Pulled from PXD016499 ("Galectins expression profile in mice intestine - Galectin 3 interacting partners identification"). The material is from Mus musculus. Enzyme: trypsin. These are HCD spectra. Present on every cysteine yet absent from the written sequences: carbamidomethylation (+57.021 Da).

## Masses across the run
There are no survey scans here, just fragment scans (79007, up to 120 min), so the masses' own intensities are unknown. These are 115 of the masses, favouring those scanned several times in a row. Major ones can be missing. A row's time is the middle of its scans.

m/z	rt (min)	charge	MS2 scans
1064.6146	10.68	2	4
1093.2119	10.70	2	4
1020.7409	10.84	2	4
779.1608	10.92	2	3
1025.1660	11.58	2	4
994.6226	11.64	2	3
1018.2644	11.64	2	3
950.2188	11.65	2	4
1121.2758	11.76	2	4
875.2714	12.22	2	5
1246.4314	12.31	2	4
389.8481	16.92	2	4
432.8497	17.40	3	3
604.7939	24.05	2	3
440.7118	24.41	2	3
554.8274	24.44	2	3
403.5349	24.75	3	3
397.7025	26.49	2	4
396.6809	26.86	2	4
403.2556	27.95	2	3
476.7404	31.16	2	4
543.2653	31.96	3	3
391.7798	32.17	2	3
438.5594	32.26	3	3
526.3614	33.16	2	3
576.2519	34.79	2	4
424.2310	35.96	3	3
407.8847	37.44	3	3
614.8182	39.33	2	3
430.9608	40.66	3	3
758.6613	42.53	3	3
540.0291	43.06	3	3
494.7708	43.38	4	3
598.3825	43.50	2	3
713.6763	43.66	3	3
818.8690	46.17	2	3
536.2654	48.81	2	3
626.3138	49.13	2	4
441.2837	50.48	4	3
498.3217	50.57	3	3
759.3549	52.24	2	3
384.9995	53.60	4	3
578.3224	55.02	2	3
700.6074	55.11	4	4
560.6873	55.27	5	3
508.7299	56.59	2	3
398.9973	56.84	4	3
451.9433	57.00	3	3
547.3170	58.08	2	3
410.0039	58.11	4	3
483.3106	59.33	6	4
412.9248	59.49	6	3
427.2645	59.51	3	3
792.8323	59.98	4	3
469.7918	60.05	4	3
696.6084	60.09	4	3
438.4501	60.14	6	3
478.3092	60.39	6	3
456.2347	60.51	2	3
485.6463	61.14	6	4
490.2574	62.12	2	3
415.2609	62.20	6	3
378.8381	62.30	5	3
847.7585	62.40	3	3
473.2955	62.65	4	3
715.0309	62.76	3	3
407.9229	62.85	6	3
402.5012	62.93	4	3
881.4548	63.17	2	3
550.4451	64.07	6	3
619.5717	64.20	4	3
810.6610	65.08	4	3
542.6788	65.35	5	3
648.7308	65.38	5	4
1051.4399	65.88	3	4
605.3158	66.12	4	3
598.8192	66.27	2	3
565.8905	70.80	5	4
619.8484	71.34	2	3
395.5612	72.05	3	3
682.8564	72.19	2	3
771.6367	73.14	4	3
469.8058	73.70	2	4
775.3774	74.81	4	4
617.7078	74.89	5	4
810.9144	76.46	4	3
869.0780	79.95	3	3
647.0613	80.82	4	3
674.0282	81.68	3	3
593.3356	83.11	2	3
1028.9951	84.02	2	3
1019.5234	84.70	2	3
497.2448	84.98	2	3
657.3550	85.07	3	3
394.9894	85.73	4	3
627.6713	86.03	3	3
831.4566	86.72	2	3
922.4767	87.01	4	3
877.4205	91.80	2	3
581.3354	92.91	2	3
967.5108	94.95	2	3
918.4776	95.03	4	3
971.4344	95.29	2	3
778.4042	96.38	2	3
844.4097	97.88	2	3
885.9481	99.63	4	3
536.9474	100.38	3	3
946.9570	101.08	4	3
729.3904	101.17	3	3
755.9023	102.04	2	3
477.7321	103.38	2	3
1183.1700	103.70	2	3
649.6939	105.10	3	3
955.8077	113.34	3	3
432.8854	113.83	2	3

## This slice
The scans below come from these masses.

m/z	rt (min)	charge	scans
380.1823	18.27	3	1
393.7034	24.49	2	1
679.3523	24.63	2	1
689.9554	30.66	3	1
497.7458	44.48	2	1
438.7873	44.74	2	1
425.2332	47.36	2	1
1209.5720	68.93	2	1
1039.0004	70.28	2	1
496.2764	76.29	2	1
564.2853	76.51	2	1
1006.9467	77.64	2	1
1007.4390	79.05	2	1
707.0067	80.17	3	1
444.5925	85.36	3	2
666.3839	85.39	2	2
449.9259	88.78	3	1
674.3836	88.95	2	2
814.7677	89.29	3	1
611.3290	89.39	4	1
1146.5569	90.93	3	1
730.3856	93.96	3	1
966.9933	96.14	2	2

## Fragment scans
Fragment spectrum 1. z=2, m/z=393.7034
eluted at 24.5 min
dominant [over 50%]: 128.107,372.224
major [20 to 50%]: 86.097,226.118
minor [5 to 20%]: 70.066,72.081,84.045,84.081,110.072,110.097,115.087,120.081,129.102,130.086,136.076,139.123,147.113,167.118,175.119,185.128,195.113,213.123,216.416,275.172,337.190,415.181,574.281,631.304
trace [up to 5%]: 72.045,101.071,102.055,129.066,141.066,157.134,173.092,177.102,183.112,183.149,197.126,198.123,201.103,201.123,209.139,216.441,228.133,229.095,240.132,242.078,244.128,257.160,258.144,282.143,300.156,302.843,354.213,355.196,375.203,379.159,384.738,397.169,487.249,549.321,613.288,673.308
Rank 1: [Acetyl]-LGSDPQK
Confidence: 90%
Assignments:
- P immonium, 70.066
- Q-NH3 immonium, 84.045
- K-NH3 immonium, 84.081
- L/I immonium, 86.097
- Q immonium, 101.071
- a1, 128.107
- y1-H2O, 129.102
- y1-NH3, 130.086
- y1, 147.113
- a2, 185.128
- b2-H2O, 195.113
- internal PQ-CO, 198.123
- b2, 213.123
- internal PQ, 226.118
- y4^2, 244.128
- y2-H2O, 257.160
- y2-NH3, 258.144
- y2, 275.172
- b3-H2O, 282.143
- b3, 300.156
- y3-H2O, 354.213
- y3-NH3, 355.196
- y3, 372.224
- b4-H2O, 397.169
- b4, 415.181
- y4, 487.249
- y5, 574.281
- y6-H2O, 613.288
- y6, 631.304

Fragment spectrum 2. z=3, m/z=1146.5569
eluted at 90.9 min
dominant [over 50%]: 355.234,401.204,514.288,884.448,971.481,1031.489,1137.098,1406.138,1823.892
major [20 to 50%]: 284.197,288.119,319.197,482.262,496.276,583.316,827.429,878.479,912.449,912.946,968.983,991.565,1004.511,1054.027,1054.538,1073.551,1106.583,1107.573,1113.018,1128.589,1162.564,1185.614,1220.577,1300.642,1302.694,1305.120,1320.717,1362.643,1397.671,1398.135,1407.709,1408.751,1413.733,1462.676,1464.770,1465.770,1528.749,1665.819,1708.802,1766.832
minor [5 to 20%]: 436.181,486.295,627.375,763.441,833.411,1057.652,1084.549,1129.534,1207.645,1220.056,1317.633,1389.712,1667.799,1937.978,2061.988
Rank 1: ITADLLSN[Deamidated]GIDVYPQKEFDEDAEDRLVNEK
Confidence: 90%
Assignments:
- internal TAD, 288.119
- b4, 401.204
- a5, 486.295
- b5-H2O, 496.276
- b5, 514.288
- b6, 627.375
- y17^2, 1031.489
- y9, 1073.551
- y18^2, 1113.018
- y19^2, 1162.564
- y20^2, 1220.056
- y22^2, 1305.120
- y11, 1317.633
- y23^2, 1362.643
- y24^2, 1406.138
- y25^2, 1462.676
- y17, 2061.988

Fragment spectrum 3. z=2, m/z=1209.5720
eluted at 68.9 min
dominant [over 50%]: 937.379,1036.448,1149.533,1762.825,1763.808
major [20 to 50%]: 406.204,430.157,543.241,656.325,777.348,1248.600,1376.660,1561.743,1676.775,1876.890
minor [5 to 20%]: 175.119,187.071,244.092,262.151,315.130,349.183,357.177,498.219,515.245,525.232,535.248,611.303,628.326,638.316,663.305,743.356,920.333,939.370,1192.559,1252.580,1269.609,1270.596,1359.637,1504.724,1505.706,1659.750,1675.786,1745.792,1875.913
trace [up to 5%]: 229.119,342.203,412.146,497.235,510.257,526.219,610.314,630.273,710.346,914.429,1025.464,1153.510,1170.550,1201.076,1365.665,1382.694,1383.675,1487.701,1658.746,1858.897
Rank 1: GEQDLISNGQQVLVCNQEGSSR
Confidence: 99%
Assignments:
- y1, 175.119
- b2, 187.071
- internal DL, 229.119
- internal QD, 244.092
- y2, 262.151
- b3, 315.130
- internal DLI, 342.203
- y3, 349.183
- internal QDL, 357.177
- y4, 406.204
- b4-H2O, 412.146
- b4, 430.157
- a5, 515.245
- b5-H2O, 525.232
- b5-NH3, 526.219
- y5, 535.248
- b5, 543.241
- a6, 628.326
- b6-H2O, 638.316
- b6, 656.325
- y6, 663.305
- b7, 743.356
- y7, 777.348
- b9, 914.429
- y8, 937.379
- b10-NH3, 1025.464
- y9, 1036.448
- y10, 1149.533
- b11-NH3, 1153.510
- b11, 1170.550
- y11, 1248.600
- b12-NH3, 1252.580
- b12, 1269.609
- y12-NH3, 1359.637
- b13-NH3, 1365.665
- y12, 1376.660
- b13, 1382.694
- y13-NH3, 1487.701
- y13, 1504.724
- y14, 1561.743
- y15-NH3, 1658.746
- y15-NH3 13C, 1659.750
- y15, 1675.786
- y16-NH3, 1745.792
- y16, 1762.825
- y17, 1875.913

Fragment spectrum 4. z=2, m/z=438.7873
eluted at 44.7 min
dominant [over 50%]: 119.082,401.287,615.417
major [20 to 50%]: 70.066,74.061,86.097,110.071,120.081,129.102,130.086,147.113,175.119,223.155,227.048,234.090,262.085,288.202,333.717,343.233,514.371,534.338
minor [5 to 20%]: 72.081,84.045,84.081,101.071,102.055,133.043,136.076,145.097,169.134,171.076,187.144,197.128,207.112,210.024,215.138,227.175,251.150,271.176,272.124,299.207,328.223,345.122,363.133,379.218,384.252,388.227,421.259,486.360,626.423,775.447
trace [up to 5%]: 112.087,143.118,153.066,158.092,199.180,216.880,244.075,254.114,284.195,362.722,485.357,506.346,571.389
Rank 1: HIGLIPVK
Confidence: 95%
Assignments:
- P immonium, 70.066
- V immonium, 72.081
- K-NH3 immonium, 84.081
- L/I immonium, 86.097
- H immonium, 110.071
- y1-H2O, 129.102
- y1-NH3, 130.086
- y1, 147.113
- a2, 223.155
- b2, 251.150
- internal IGL, 284.195
- y3, 343.233
- b4, 421.259
- a5, 506.346
- b5, 534.338
- y6, 626.423

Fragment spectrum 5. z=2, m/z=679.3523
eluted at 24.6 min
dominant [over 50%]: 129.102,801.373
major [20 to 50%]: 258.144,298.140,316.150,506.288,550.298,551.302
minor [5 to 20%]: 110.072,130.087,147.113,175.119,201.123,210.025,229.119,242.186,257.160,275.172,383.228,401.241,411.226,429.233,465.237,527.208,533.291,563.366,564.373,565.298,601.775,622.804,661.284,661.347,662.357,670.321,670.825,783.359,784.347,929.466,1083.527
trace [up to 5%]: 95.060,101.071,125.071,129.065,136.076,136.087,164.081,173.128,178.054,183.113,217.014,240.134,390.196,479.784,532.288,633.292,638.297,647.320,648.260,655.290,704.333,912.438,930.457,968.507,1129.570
Rank 1: LDSLKPANEDQK
Confidence: 99%
Assignments:
- Q immonium, 101.071
- y1-H2O, 129.102
- y1-NH3, 130.087
- y1, 147.113
- a2, 201.123
- b2, 229.119
- internal LK, 242.186
- y2-H2O, 257.160
- y2-NH3, 258.144
- y2, 275.172
- b3-H2O, 298.140
- b3, 316.150
- y3, 390.196
- a4, 401.241
- b4-H2O, 411.226
- b4, 429.233
- y8^2, 465.237
- internal PANED, 527.208
- y10^2, 565.298
- y11^2, 622.804
- y5, 633.292
- y6, 704.333
- y7-H2O, 783.359
- y7-NH3, 784.347
- y7, 801.373
- y8-NH3, 912.438
- y8, 929.466
- b9, 968.507
- b10, 1083.527
- y10, 1129.570

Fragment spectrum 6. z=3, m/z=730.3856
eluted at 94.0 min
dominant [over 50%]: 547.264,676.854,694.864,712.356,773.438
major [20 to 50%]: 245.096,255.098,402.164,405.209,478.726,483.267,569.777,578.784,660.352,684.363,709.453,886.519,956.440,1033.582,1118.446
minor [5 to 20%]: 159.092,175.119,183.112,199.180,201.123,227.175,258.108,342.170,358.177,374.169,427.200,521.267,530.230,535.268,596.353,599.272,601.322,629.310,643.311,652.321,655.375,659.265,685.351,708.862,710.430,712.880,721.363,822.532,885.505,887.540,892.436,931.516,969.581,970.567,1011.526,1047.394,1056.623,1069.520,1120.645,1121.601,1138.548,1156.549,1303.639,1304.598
Rank 1: RPACGGLPM[Oxidation]ISFLILPM[Oxidation]QR
Confidence: 99%
Assignments:
- y1, 175.119
- internal IS-H2O, 183.112
- internal LI-CO, 199.180
- internal IS, 201.123
- internal LI, 227.175
- internal PM[Oxidation], 245.096
- internal LPM[Oxidation], 358.177
- b8^2, 405.209
- b9^2, 478.726
- y4-CH4SO, 483.267
- b10^2, 535.268
- y4, 547.264
- b11-H2O^2, 569.777
- b11^2, 578.784
- y5-CH4SO, 596.353
- b6, 599.272
- b12^2, 652.321
- y5, 660.352
- a7, 684.363
- b13^2, 708.862
- b7, 712.356
- y6, 773.438
- y7, 886.519
- b9, 956.440
- y8, 1033.582
- y9-CH4SO, 1056.623
- b10, 1069.520
- b11-H2O, 1138.548
- b11, 1156.549
- b12, 1303.639

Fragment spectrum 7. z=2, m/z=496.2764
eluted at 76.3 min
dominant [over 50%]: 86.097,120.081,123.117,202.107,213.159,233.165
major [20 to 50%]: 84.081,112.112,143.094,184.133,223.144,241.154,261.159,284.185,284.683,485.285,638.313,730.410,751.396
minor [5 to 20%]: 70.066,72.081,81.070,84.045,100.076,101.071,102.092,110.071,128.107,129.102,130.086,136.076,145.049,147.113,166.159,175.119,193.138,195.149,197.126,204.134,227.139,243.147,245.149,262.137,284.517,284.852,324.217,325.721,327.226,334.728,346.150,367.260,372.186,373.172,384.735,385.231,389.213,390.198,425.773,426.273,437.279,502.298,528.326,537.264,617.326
Rank 1: [Delta:H(2)C(2)]-ITITFQDK
Confidence: 85%
Other possibilities: something unlisted (15%)
Assignments:
- Q-NH3 immonium, 84.045
- K-NH3 immonium, 84.081
- L/I immonium, 86.097
- Q immonium, 101.071
- a1, 112.112
- F immonium, 120.081
- y1-H2O, 129.102
- y1-NH3, 130.086
- y1, 147.113
- a2, 213.159
- b2-H2O, 223.144
- b2, 241.154
- y2, 262.137
- y3-H2O, 372.186
- y3-NH3, 373.172
- y3, 390.198
- b4-H2O, 437.279
- y4, 537.264
- y5, 638.313
- b6, 730.410
- y6, 751.396

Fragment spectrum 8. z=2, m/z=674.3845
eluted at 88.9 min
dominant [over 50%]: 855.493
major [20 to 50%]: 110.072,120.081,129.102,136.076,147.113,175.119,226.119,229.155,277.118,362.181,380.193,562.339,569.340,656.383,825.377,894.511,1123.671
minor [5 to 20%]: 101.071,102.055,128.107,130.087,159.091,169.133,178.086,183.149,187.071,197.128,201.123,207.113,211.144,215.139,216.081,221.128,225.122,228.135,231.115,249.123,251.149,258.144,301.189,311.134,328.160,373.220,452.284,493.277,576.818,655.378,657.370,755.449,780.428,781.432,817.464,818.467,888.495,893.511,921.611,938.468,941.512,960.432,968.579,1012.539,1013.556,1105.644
Rank 1: [Acetyl]-ISHLPLVEELR
Confidence: 25%
Other possibilities: something unlisted (75%)
Assignments:
- E immonium, 102.055
- H immonium, 110.072
- a1, 128.107
- y1, 175.119
- a2, 215.139
- b2-H2O, 225.122
- b3-H2O, 362.181
- b3, 380.193
- b4, 493.277
- y7, 855.493
- y8, 968.579
- y9, 1105.644

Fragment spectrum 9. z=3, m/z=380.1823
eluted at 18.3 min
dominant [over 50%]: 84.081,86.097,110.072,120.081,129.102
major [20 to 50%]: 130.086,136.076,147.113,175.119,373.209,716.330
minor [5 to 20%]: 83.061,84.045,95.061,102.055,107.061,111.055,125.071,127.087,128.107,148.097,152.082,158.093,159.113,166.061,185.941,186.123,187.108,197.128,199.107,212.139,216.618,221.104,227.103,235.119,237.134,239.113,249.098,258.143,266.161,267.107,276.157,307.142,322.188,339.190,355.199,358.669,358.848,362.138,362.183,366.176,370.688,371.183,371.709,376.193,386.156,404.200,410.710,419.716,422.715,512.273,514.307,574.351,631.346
Rank 1: FM[Oxidation]KPGGENSR
Confidence: 90%
Assignments:
- E-H2O immonium, 84.045
- K-NH3 immonium, 84.081
- E immonium, 102.055
- F immonium, 120.081
- y1-NH3, 158.093
- y1, 175.119
- y7^2, 358.669
- parent-CH4SO^3, 358.848
- y3, 376.193
- y8^2, 422.715
- y7, 716.330

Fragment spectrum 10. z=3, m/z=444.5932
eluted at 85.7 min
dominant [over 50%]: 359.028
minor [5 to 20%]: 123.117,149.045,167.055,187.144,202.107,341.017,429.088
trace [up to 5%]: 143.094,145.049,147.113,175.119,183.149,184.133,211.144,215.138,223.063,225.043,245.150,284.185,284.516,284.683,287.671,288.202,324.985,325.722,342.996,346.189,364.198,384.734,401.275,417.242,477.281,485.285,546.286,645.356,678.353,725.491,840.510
Rank 1: [Delta:H(2)C(2)]-ISHLPLVEELR
Confidence: 35%
Other possibilities: something unlisted (65%)
Assignments:
- y1, 175.119
- b5^2, 287.671
- y2, 288.202
- b3-H2O, 346.189
- b3, 364.198
- y3, 417.242
- b4, 477.281
- y4, 546.286
- y5, 645.356

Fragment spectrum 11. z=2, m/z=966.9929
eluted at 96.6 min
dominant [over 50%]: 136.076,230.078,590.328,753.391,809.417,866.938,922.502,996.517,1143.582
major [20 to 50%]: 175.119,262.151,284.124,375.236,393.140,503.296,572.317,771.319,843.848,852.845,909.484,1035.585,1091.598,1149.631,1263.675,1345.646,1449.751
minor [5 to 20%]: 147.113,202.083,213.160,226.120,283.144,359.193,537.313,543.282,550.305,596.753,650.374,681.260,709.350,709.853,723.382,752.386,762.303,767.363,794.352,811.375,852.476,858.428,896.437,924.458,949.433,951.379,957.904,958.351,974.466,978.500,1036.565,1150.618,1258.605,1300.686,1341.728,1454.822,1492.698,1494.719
Rank 1: LSPGEWNNLIGATYIER
Confidence: 99%
Assignments:
- Y immonium, 136.076
- y1, 175.119
- internal PGE, 284.124
- y7, 809.417
- y15-NH3^2, 858.428
- y15^2, 866.938
- y8, 922.502
- y9, 1035.585
- y10, 1149.631
- y11, 1263.675
- y12, 1449.751

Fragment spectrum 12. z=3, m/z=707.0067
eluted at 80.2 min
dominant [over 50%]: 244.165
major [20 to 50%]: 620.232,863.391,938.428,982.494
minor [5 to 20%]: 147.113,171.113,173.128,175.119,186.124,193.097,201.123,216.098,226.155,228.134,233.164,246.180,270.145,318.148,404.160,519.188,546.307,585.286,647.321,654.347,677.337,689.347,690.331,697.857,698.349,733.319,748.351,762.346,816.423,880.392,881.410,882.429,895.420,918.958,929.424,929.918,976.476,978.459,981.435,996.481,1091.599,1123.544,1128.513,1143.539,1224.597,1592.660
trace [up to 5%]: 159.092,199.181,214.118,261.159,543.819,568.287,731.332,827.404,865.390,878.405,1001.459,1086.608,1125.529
Rank 1: [Acetyl]-KIGDEYFTFITDCKDPK
Confidence: 90%
Assignments:
- y1, 147.113
- b1, 171.113
- y2-H2O, 226.155
- internal FI-CO, 233.164
- y2, 244.165
- internal FI, 261.159
- internal DCK, 404.160
- internal DCKD, 519.188
- b5, 585.286
- y5, 647.321
- b6, 748.351
- y6, 762.346
- y7, 863.391
- b7, 895.420
- b15-H2O^2, 929.424
- b15-NH3^2, 929.918
- b15^2, 938.428
- y8, 976.476
- b8-H2O, 978.459
- y9, 1123.544
- b9-H2O, 1125.529
- b9, 1143.539
- y10, 1224.597

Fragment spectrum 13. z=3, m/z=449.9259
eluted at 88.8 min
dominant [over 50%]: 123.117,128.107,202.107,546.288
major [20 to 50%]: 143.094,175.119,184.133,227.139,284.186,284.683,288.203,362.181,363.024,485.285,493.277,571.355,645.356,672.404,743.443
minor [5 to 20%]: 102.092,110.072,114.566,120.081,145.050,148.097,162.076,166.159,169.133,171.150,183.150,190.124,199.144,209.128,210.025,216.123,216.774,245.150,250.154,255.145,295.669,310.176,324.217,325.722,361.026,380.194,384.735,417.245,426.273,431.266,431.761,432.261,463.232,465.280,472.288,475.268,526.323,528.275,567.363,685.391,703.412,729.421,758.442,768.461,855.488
Rank 1: [Acetyl]-ISHLPLVEELR
Confidence: 70%
Other possibilities: something unlisted (30%)
Assignments:
- H immonium, 110.072
- a1, 128.107
- y1, 175.119
- y3^2, 209.128
- y2, 288.203
- b5^2, 295.669
- b3-H2O, 362.181
- b3, 380.194
- y3, 417.245
- a4, 465.280
- b4-H2O, 475.268
- b4, 493.277
- y4-H2O, 528.275
- y4, 546.288
- y5, 645.356
- b6, 703.412
- y6, 758.442
- y7, 855.488

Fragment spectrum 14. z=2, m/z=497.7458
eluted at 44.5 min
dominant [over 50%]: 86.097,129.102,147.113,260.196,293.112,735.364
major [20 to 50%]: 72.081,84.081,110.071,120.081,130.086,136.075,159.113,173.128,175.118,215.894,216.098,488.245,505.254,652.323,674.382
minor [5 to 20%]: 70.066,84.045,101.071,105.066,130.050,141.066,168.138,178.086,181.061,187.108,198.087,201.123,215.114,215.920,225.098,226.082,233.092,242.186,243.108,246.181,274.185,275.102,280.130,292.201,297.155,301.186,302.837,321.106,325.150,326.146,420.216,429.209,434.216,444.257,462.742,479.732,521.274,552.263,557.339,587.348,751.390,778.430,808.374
Rank 1: not identified

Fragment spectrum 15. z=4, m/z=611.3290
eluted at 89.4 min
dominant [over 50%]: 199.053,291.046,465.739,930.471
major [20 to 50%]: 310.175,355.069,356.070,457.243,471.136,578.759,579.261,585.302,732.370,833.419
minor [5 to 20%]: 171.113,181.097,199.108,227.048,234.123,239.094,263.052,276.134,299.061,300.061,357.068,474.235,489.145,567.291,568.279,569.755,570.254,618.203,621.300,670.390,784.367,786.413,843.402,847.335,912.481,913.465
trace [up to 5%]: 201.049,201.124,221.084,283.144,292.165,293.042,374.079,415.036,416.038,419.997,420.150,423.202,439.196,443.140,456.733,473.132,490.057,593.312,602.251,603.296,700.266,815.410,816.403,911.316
Rank 1: NFISAAGPLTNDLVHNLNHPLGK
Confidence: 60%
Other possibilities: something unlisted (40%)
Assignments:
- a2, 234.123
- y14^2, 786.413

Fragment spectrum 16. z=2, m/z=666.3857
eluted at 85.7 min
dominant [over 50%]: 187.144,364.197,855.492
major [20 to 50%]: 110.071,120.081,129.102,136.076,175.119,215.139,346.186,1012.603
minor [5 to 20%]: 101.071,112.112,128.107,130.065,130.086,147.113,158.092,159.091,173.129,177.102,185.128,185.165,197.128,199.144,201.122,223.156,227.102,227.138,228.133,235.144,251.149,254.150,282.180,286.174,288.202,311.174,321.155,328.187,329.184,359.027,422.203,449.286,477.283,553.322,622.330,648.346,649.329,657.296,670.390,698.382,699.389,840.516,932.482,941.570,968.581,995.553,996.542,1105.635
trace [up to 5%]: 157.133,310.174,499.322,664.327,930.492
Rank 1: [Delta:H(2)C(2)]-ISHLPLVEELR
Confidence: 80%
Other possibilities: something unlisted (20%)
Assignments:
- H immonium, 110.071
- a1, 112.112
- y1-NH3, 158.092
- y1, 175.119
- a2, 199.144
- b2, 227.138
- y2, 288.202
- b3-H2O, 346.186
- b3, 364.197
- a4, 449.286
- b4, 477.283
- y9^2, 553.322
- y7, 855.492
- y8, 968.581
- y9, 1105.635

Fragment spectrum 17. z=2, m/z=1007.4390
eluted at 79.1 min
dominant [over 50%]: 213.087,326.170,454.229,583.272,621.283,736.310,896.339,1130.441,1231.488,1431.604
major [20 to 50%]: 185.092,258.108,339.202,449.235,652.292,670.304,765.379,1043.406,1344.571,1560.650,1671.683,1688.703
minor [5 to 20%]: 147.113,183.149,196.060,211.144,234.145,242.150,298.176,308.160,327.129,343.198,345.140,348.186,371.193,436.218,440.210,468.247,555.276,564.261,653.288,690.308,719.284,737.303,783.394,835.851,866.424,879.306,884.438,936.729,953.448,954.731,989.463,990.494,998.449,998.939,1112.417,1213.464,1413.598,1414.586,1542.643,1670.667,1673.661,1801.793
Rank 1: DPIQESLTSFCN[Deamidated]GDTNSK
Confidence: 99%
Assignments:
- y1, 147.113
- internal PI-CO, 183.149
- a2, 185.092
- internal PI, 211.144
- b2, 213.087
- y2, 234.145
- internal IQ, 242.150
- internal QE, 258.108
- a3, 298.176
- b3-H2O, 308.160
- b3, 326.170
- internal QES-H2O, 327.129
- internal PIQ, 339.202
- internal QES, 345.140
- y3, 348.186
- internal IQE, 371.193
- b4-H2O, 436.218
- y4, 449.235
- b4, 454.229
- internal PIQE, 468.247
- a5, 555.276
- y5, 564.261
- b5, 583.272
- y6, 621.283
- b6-H2O, 652.292
- b6, 670.304
- y7-NH3, 719.284
- y7, 736.310
- b7-H2O, 765.379
- b7, 783.394
- y15-H2O^2, 835.851
- b8-H2O, 866.424
- y8-NH3, 879.306
- b8, 884.438
- y8, 896.339
- b9-H2O, 953.448
- y9, 1043.406
- y10, 1130.441
- y11, 1231.488
- y12, 1344.571
- y13-H2O, 1413.598
- y13-NH3, 1414.586
- y13, 1431.604
- y14-H2O, 1542.643
- y14, 1560.650
- y15-NH3, 1671.683
- y15, 1688.703
- y16, 1801.793

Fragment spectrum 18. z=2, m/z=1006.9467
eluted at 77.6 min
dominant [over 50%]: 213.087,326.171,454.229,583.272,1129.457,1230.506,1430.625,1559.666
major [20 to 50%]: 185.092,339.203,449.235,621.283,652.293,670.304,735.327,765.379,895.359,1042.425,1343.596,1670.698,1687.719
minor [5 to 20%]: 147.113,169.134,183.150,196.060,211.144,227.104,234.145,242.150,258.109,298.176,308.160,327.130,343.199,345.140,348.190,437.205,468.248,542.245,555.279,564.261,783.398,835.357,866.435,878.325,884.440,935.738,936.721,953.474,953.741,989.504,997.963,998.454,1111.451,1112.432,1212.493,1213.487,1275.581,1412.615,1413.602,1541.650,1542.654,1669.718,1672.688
Relative to scan 17, the neutral mass is about 0.98 Da lighter. Recurring here: that scan's b6, b8, y1, y2, y3, y4, y5 and y6. Shifted by that mass: scan 17's y7 to 735.327, y8 to 895.359, y9 to 1042.425, y10 to 1129.457, y11 to 1230.506.
Rank 1: DPIQESLTSFCNGDTNSK
Confidence: 99%
Assignments:
- y1, 147.113
- internal PI-CO, 183.150
- a2, 185.092
- internal PI, 211.144
- b2, 213.087
- y2, 234.145
- internal IQ, 242.150
- internal QE, 258.109
- a3, 298.176
- b3-H2O, 308.160
- b3, 326.171
- internal QES-H2O, 327.130
- internal PIQ, 339.203
- internal QES, 345.140
- y3, 348.190
- b4-NH3, 437.205
- y4, 449.235
- b4, 454.229
- internal PIQE, 468.248
- a5, 555.279
- y5, 564.261
- b5, 583.272
- y6, 621.283
- b6-H2O, 652.293
- b6, 670.304
- y7, 735.327
- b7-H2O, 765.379
- y15-H2O^2, 835.357
- y8-NH3, 878.325
- b8, 884.440
- y8, 895.359
- y9, 1042.425
- y10-H2O, 1111.451
- y10-NH3, 1112.432
- y10, 1129.457
- y11-H2O, 1212.493
- y11-NH3, 1213.487
- y11, 1230.506
- y12, 1343.596
- y13-H2O, 1412.615
- y13-NH3, 1413.602
- y13, 1430.625
- y14-H2O, 1541.650
- y14-H2O 13C, 1542.654
- y14, 1559.666
- y15-H2O, 1669.718
- y15-NH3, 1670.698
- y15, 1687.719

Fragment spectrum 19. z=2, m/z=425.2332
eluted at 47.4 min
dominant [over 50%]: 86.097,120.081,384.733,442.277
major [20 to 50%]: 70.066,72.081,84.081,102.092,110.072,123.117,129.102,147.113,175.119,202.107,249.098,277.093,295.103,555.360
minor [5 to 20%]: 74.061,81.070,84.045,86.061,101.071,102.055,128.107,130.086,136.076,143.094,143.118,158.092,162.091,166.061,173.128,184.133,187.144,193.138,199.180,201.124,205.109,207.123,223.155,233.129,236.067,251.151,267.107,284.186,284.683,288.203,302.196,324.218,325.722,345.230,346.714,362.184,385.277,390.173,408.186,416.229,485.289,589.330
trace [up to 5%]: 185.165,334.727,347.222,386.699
Rank 1: [Acetyl]-DHLPGLR
Confidence: 85%
Other possibilities: something unlisted (15%)
Assignments:
- P immonium, 70.066
- L/I immonium, 86.097
- H immonium, 110.072
- y1-NH3, 158.092
- y1, 175.119
- a2, 267.107
- b2-H2O, 277.093
- y2, 288.203
- b2, 295.103
- y6^2, 346.714
- b3-H2O, 390.173
- b3, 408.186
- parent-H2O^2, 416.229
- y4, 442.277
- y5, 555.360

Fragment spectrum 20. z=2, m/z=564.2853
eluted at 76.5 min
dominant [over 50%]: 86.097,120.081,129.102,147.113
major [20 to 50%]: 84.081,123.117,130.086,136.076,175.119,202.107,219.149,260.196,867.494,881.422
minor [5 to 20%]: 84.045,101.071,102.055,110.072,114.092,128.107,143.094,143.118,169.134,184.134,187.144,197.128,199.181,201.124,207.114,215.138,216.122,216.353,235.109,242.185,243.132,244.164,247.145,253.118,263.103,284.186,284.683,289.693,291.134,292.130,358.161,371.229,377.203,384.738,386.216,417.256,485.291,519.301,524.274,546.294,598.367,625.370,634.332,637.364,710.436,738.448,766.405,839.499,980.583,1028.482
Rank 1: VFDELFTEK
Confidence: 99%
Assignments:
- E-H2O immonium, 84.045
- K-NH3 immonium, 84.081
- L/I immonium, 86.097
- E immonium, 102.055
- F immonium, 120.081
- y1-H2O, 129.102
- y1-NH3, 130.086
- y1, 147.113
- a2, 219.149
- b2, 247.145
- internal DEL, 358.161
- y3, 377.203
- y4, 524.274
- y5, 637.364
- y6, 766.405
- y7, 881.422
- y8, 1028.482

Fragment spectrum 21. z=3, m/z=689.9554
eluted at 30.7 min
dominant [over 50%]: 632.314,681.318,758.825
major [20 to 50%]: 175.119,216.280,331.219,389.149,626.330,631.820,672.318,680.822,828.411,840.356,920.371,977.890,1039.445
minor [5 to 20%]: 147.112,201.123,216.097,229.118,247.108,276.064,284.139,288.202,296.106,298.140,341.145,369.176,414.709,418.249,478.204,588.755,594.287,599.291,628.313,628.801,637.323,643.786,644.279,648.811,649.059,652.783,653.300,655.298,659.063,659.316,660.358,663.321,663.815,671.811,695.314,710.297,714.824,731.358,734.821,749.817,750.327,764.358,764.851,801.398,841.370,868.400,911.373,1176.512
Rank 1: IDCYPDQHGASETSCTAR
Confidence: 99%
Assignments:
- y1, 175.119
- a2, 201.123
- internal GAS, 216.097
- b2, 229.118
- internal PDQ, 341.145
- b3, 389.149
- internal PDQH, 478.204
- y11^2, 588.755
- y12-H2O^2, 643.786
- y12^2, 652.783
- y6, 695.314
- y13^2, 710.297
- y14-H2O^2, 749.817
- y14^2, 758.825
- y15^2, 840.356
- y16^2, 920.371
- y17^2, 977.890
- y10, 1039.445
- y11, 1176.512

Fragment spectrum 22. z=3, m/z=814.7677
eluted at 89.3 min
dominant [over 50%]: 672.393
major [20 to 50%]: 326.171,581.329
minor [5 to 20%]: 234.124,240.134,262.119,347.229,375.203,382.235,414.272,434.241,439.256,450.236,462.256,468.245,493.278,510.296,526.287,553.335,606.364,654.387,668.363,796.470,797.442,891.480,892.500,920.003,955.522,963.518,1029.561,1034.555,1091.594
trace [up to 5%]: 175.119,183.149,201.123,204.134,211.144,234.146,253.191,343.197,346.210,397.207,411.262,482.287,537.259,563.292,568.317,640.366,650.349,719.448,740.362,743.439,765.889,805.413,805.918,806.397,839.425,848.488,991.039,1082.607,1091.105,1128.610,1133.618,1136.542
Rank 1: NFISAAGPLTNDLVHNLNHPLGK
Confidence: 99%
Assignments:
- y2, 204.134
- a2, 234.124
- b2, 262.119
- b3, 375.203
- y4, 414.272
- b8-H2O, 740.362
- y16^2, 891.480
- y8, 892.500
- y17^2, 920.003
- y18^2, 955.522
- y19^2, 991.039
- y9, 1029.561
- y20^2, 1034.555
- y21^2, 1091.105

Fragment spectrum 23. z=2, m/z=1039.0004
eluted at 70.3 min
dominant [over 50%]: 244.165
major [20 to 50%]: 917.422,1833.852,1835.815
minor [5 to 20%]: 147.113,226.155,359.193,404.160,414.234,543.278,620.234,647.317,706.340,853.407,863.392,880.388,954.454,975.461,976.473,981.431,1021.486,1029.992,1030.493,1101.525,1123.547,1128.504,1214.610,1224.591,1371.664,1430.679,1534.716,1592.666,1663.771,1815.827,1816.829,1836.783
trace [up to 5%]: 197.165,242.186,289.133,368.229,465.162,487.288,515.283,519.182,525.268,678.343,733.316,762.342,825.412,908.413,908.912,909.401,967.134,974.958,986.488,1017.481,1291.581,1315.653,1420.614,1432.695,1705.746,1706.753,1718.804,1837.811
Compared with scan 12, this peptide measures about 42.01 Da lighter. Shared peaks include scan 12's y1, y2, y5, y6, y7, y8, y9 and y10. Shifted by that mass, divided by the ion's charge: scan 12's b5 to 543.278, b6 to 706.340, b7 to 853.407, b9 to 1101.525, b15^2 to 917.422.
Rank 1: KIGDEYFTFITDCKDPK
Confidence: 99%
Assignments:
- y1, 147.113
- y2-H2O, 226.155
- b2, 242.186
- y2, 244.165
- internal CK, 289.133
- y3, 359.193
- internal DCK, 404.160
- b4, 414.234
- internal GDEY, 465.162
- y4, 487.288
- a5, 515.283
- internal DCKD, 519.182
- b5-H2O, 525.268
- b5, 543.278
- y5, 647.317
- a6, 678.343
- b6, 706.340
- y6, 762.342
- a7, 825.412
- b7, 853.407
- y7, 863.392
- b15-H2O^2, 908.413
- b15-NH3^2, 908.912
- y15-H2O^2, 909.401
- b15^2, 917.422
- b8, 954.454
- y16^2, 974.958
- y16^2 13C, 975.461
- y8, 976.473
- parent-H2O^2, 1029.992
- parent-NH3^2, 1030.493
- b9, 1101.525
- y9, 1123.547
- b10, 1214.610
- y10, 1224.591
- b11, 1315.653
- y11, 1371.664
- b12, 1430.679
- y12, 1534.716
- y13, 1663.771
- b14, 1718.804
- b15-H2O, 1815.827
- b15-NH3, 1816.829
- b15, 1833.852
- y15, 1835.815

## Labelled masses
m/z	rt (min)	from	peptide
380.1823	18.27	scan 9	FM[Oxidation]KPGGENSR
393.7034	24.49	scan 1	[Acetyl]-LGSDPQK
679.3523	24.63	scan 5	LDSLKPANEDQK
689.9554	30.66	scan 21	IDCYPDQHGASETSCTAR
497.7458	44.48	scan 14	unlabelled
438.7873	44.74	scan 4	HIGLIPVK
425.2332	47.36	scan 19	[Acetyl]-DHLPGLR
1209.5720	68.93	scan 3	GEQDLISNGQQVLVCNQEGSSR
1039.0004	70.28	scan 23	KIGDEYFTFITDCKDPK
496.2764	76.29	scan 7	[Delta:H(2)C(2)]-ITITFQDK
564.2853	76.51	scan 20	VFDELFTEK
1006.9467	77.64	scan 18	DPIQESLTSFCNGDTNSK
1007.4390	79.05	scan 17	DPIQESLTSFCN[Deamidated]GDTNSK
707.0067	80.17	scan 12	[Acetyl]-KIGDEYFTFITDCKDPK
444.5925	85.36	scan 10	[Delta:H(2)C(2)]-ISHLPLVEELR (only a guess)
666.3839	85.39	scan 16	[Delta:H(2)C(2)]-ISHLPLVEELR (uncertain)
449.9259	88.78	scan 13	[Acetyl]-ISHLPLVEELR (uncertain)
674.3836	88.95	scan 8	[Acetyl]-ISHLPLVEELR (only a guess)
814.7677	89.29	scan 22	NFISAAGPLTNDLVHNLNHPLGK
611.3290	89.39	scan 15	NFISAAGPLTNDLVHNLNHPLGK (uncertain)
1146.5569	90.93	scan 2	ITADLLSN[Deamidated]GIDVYPQKEFDEDAEDRLVNEK
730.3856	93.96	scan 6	RPACGGLPM[Oxidation]ISFLILPM[Oxidation]QR
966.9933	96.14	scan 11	LSPGEWNNLIGATYIER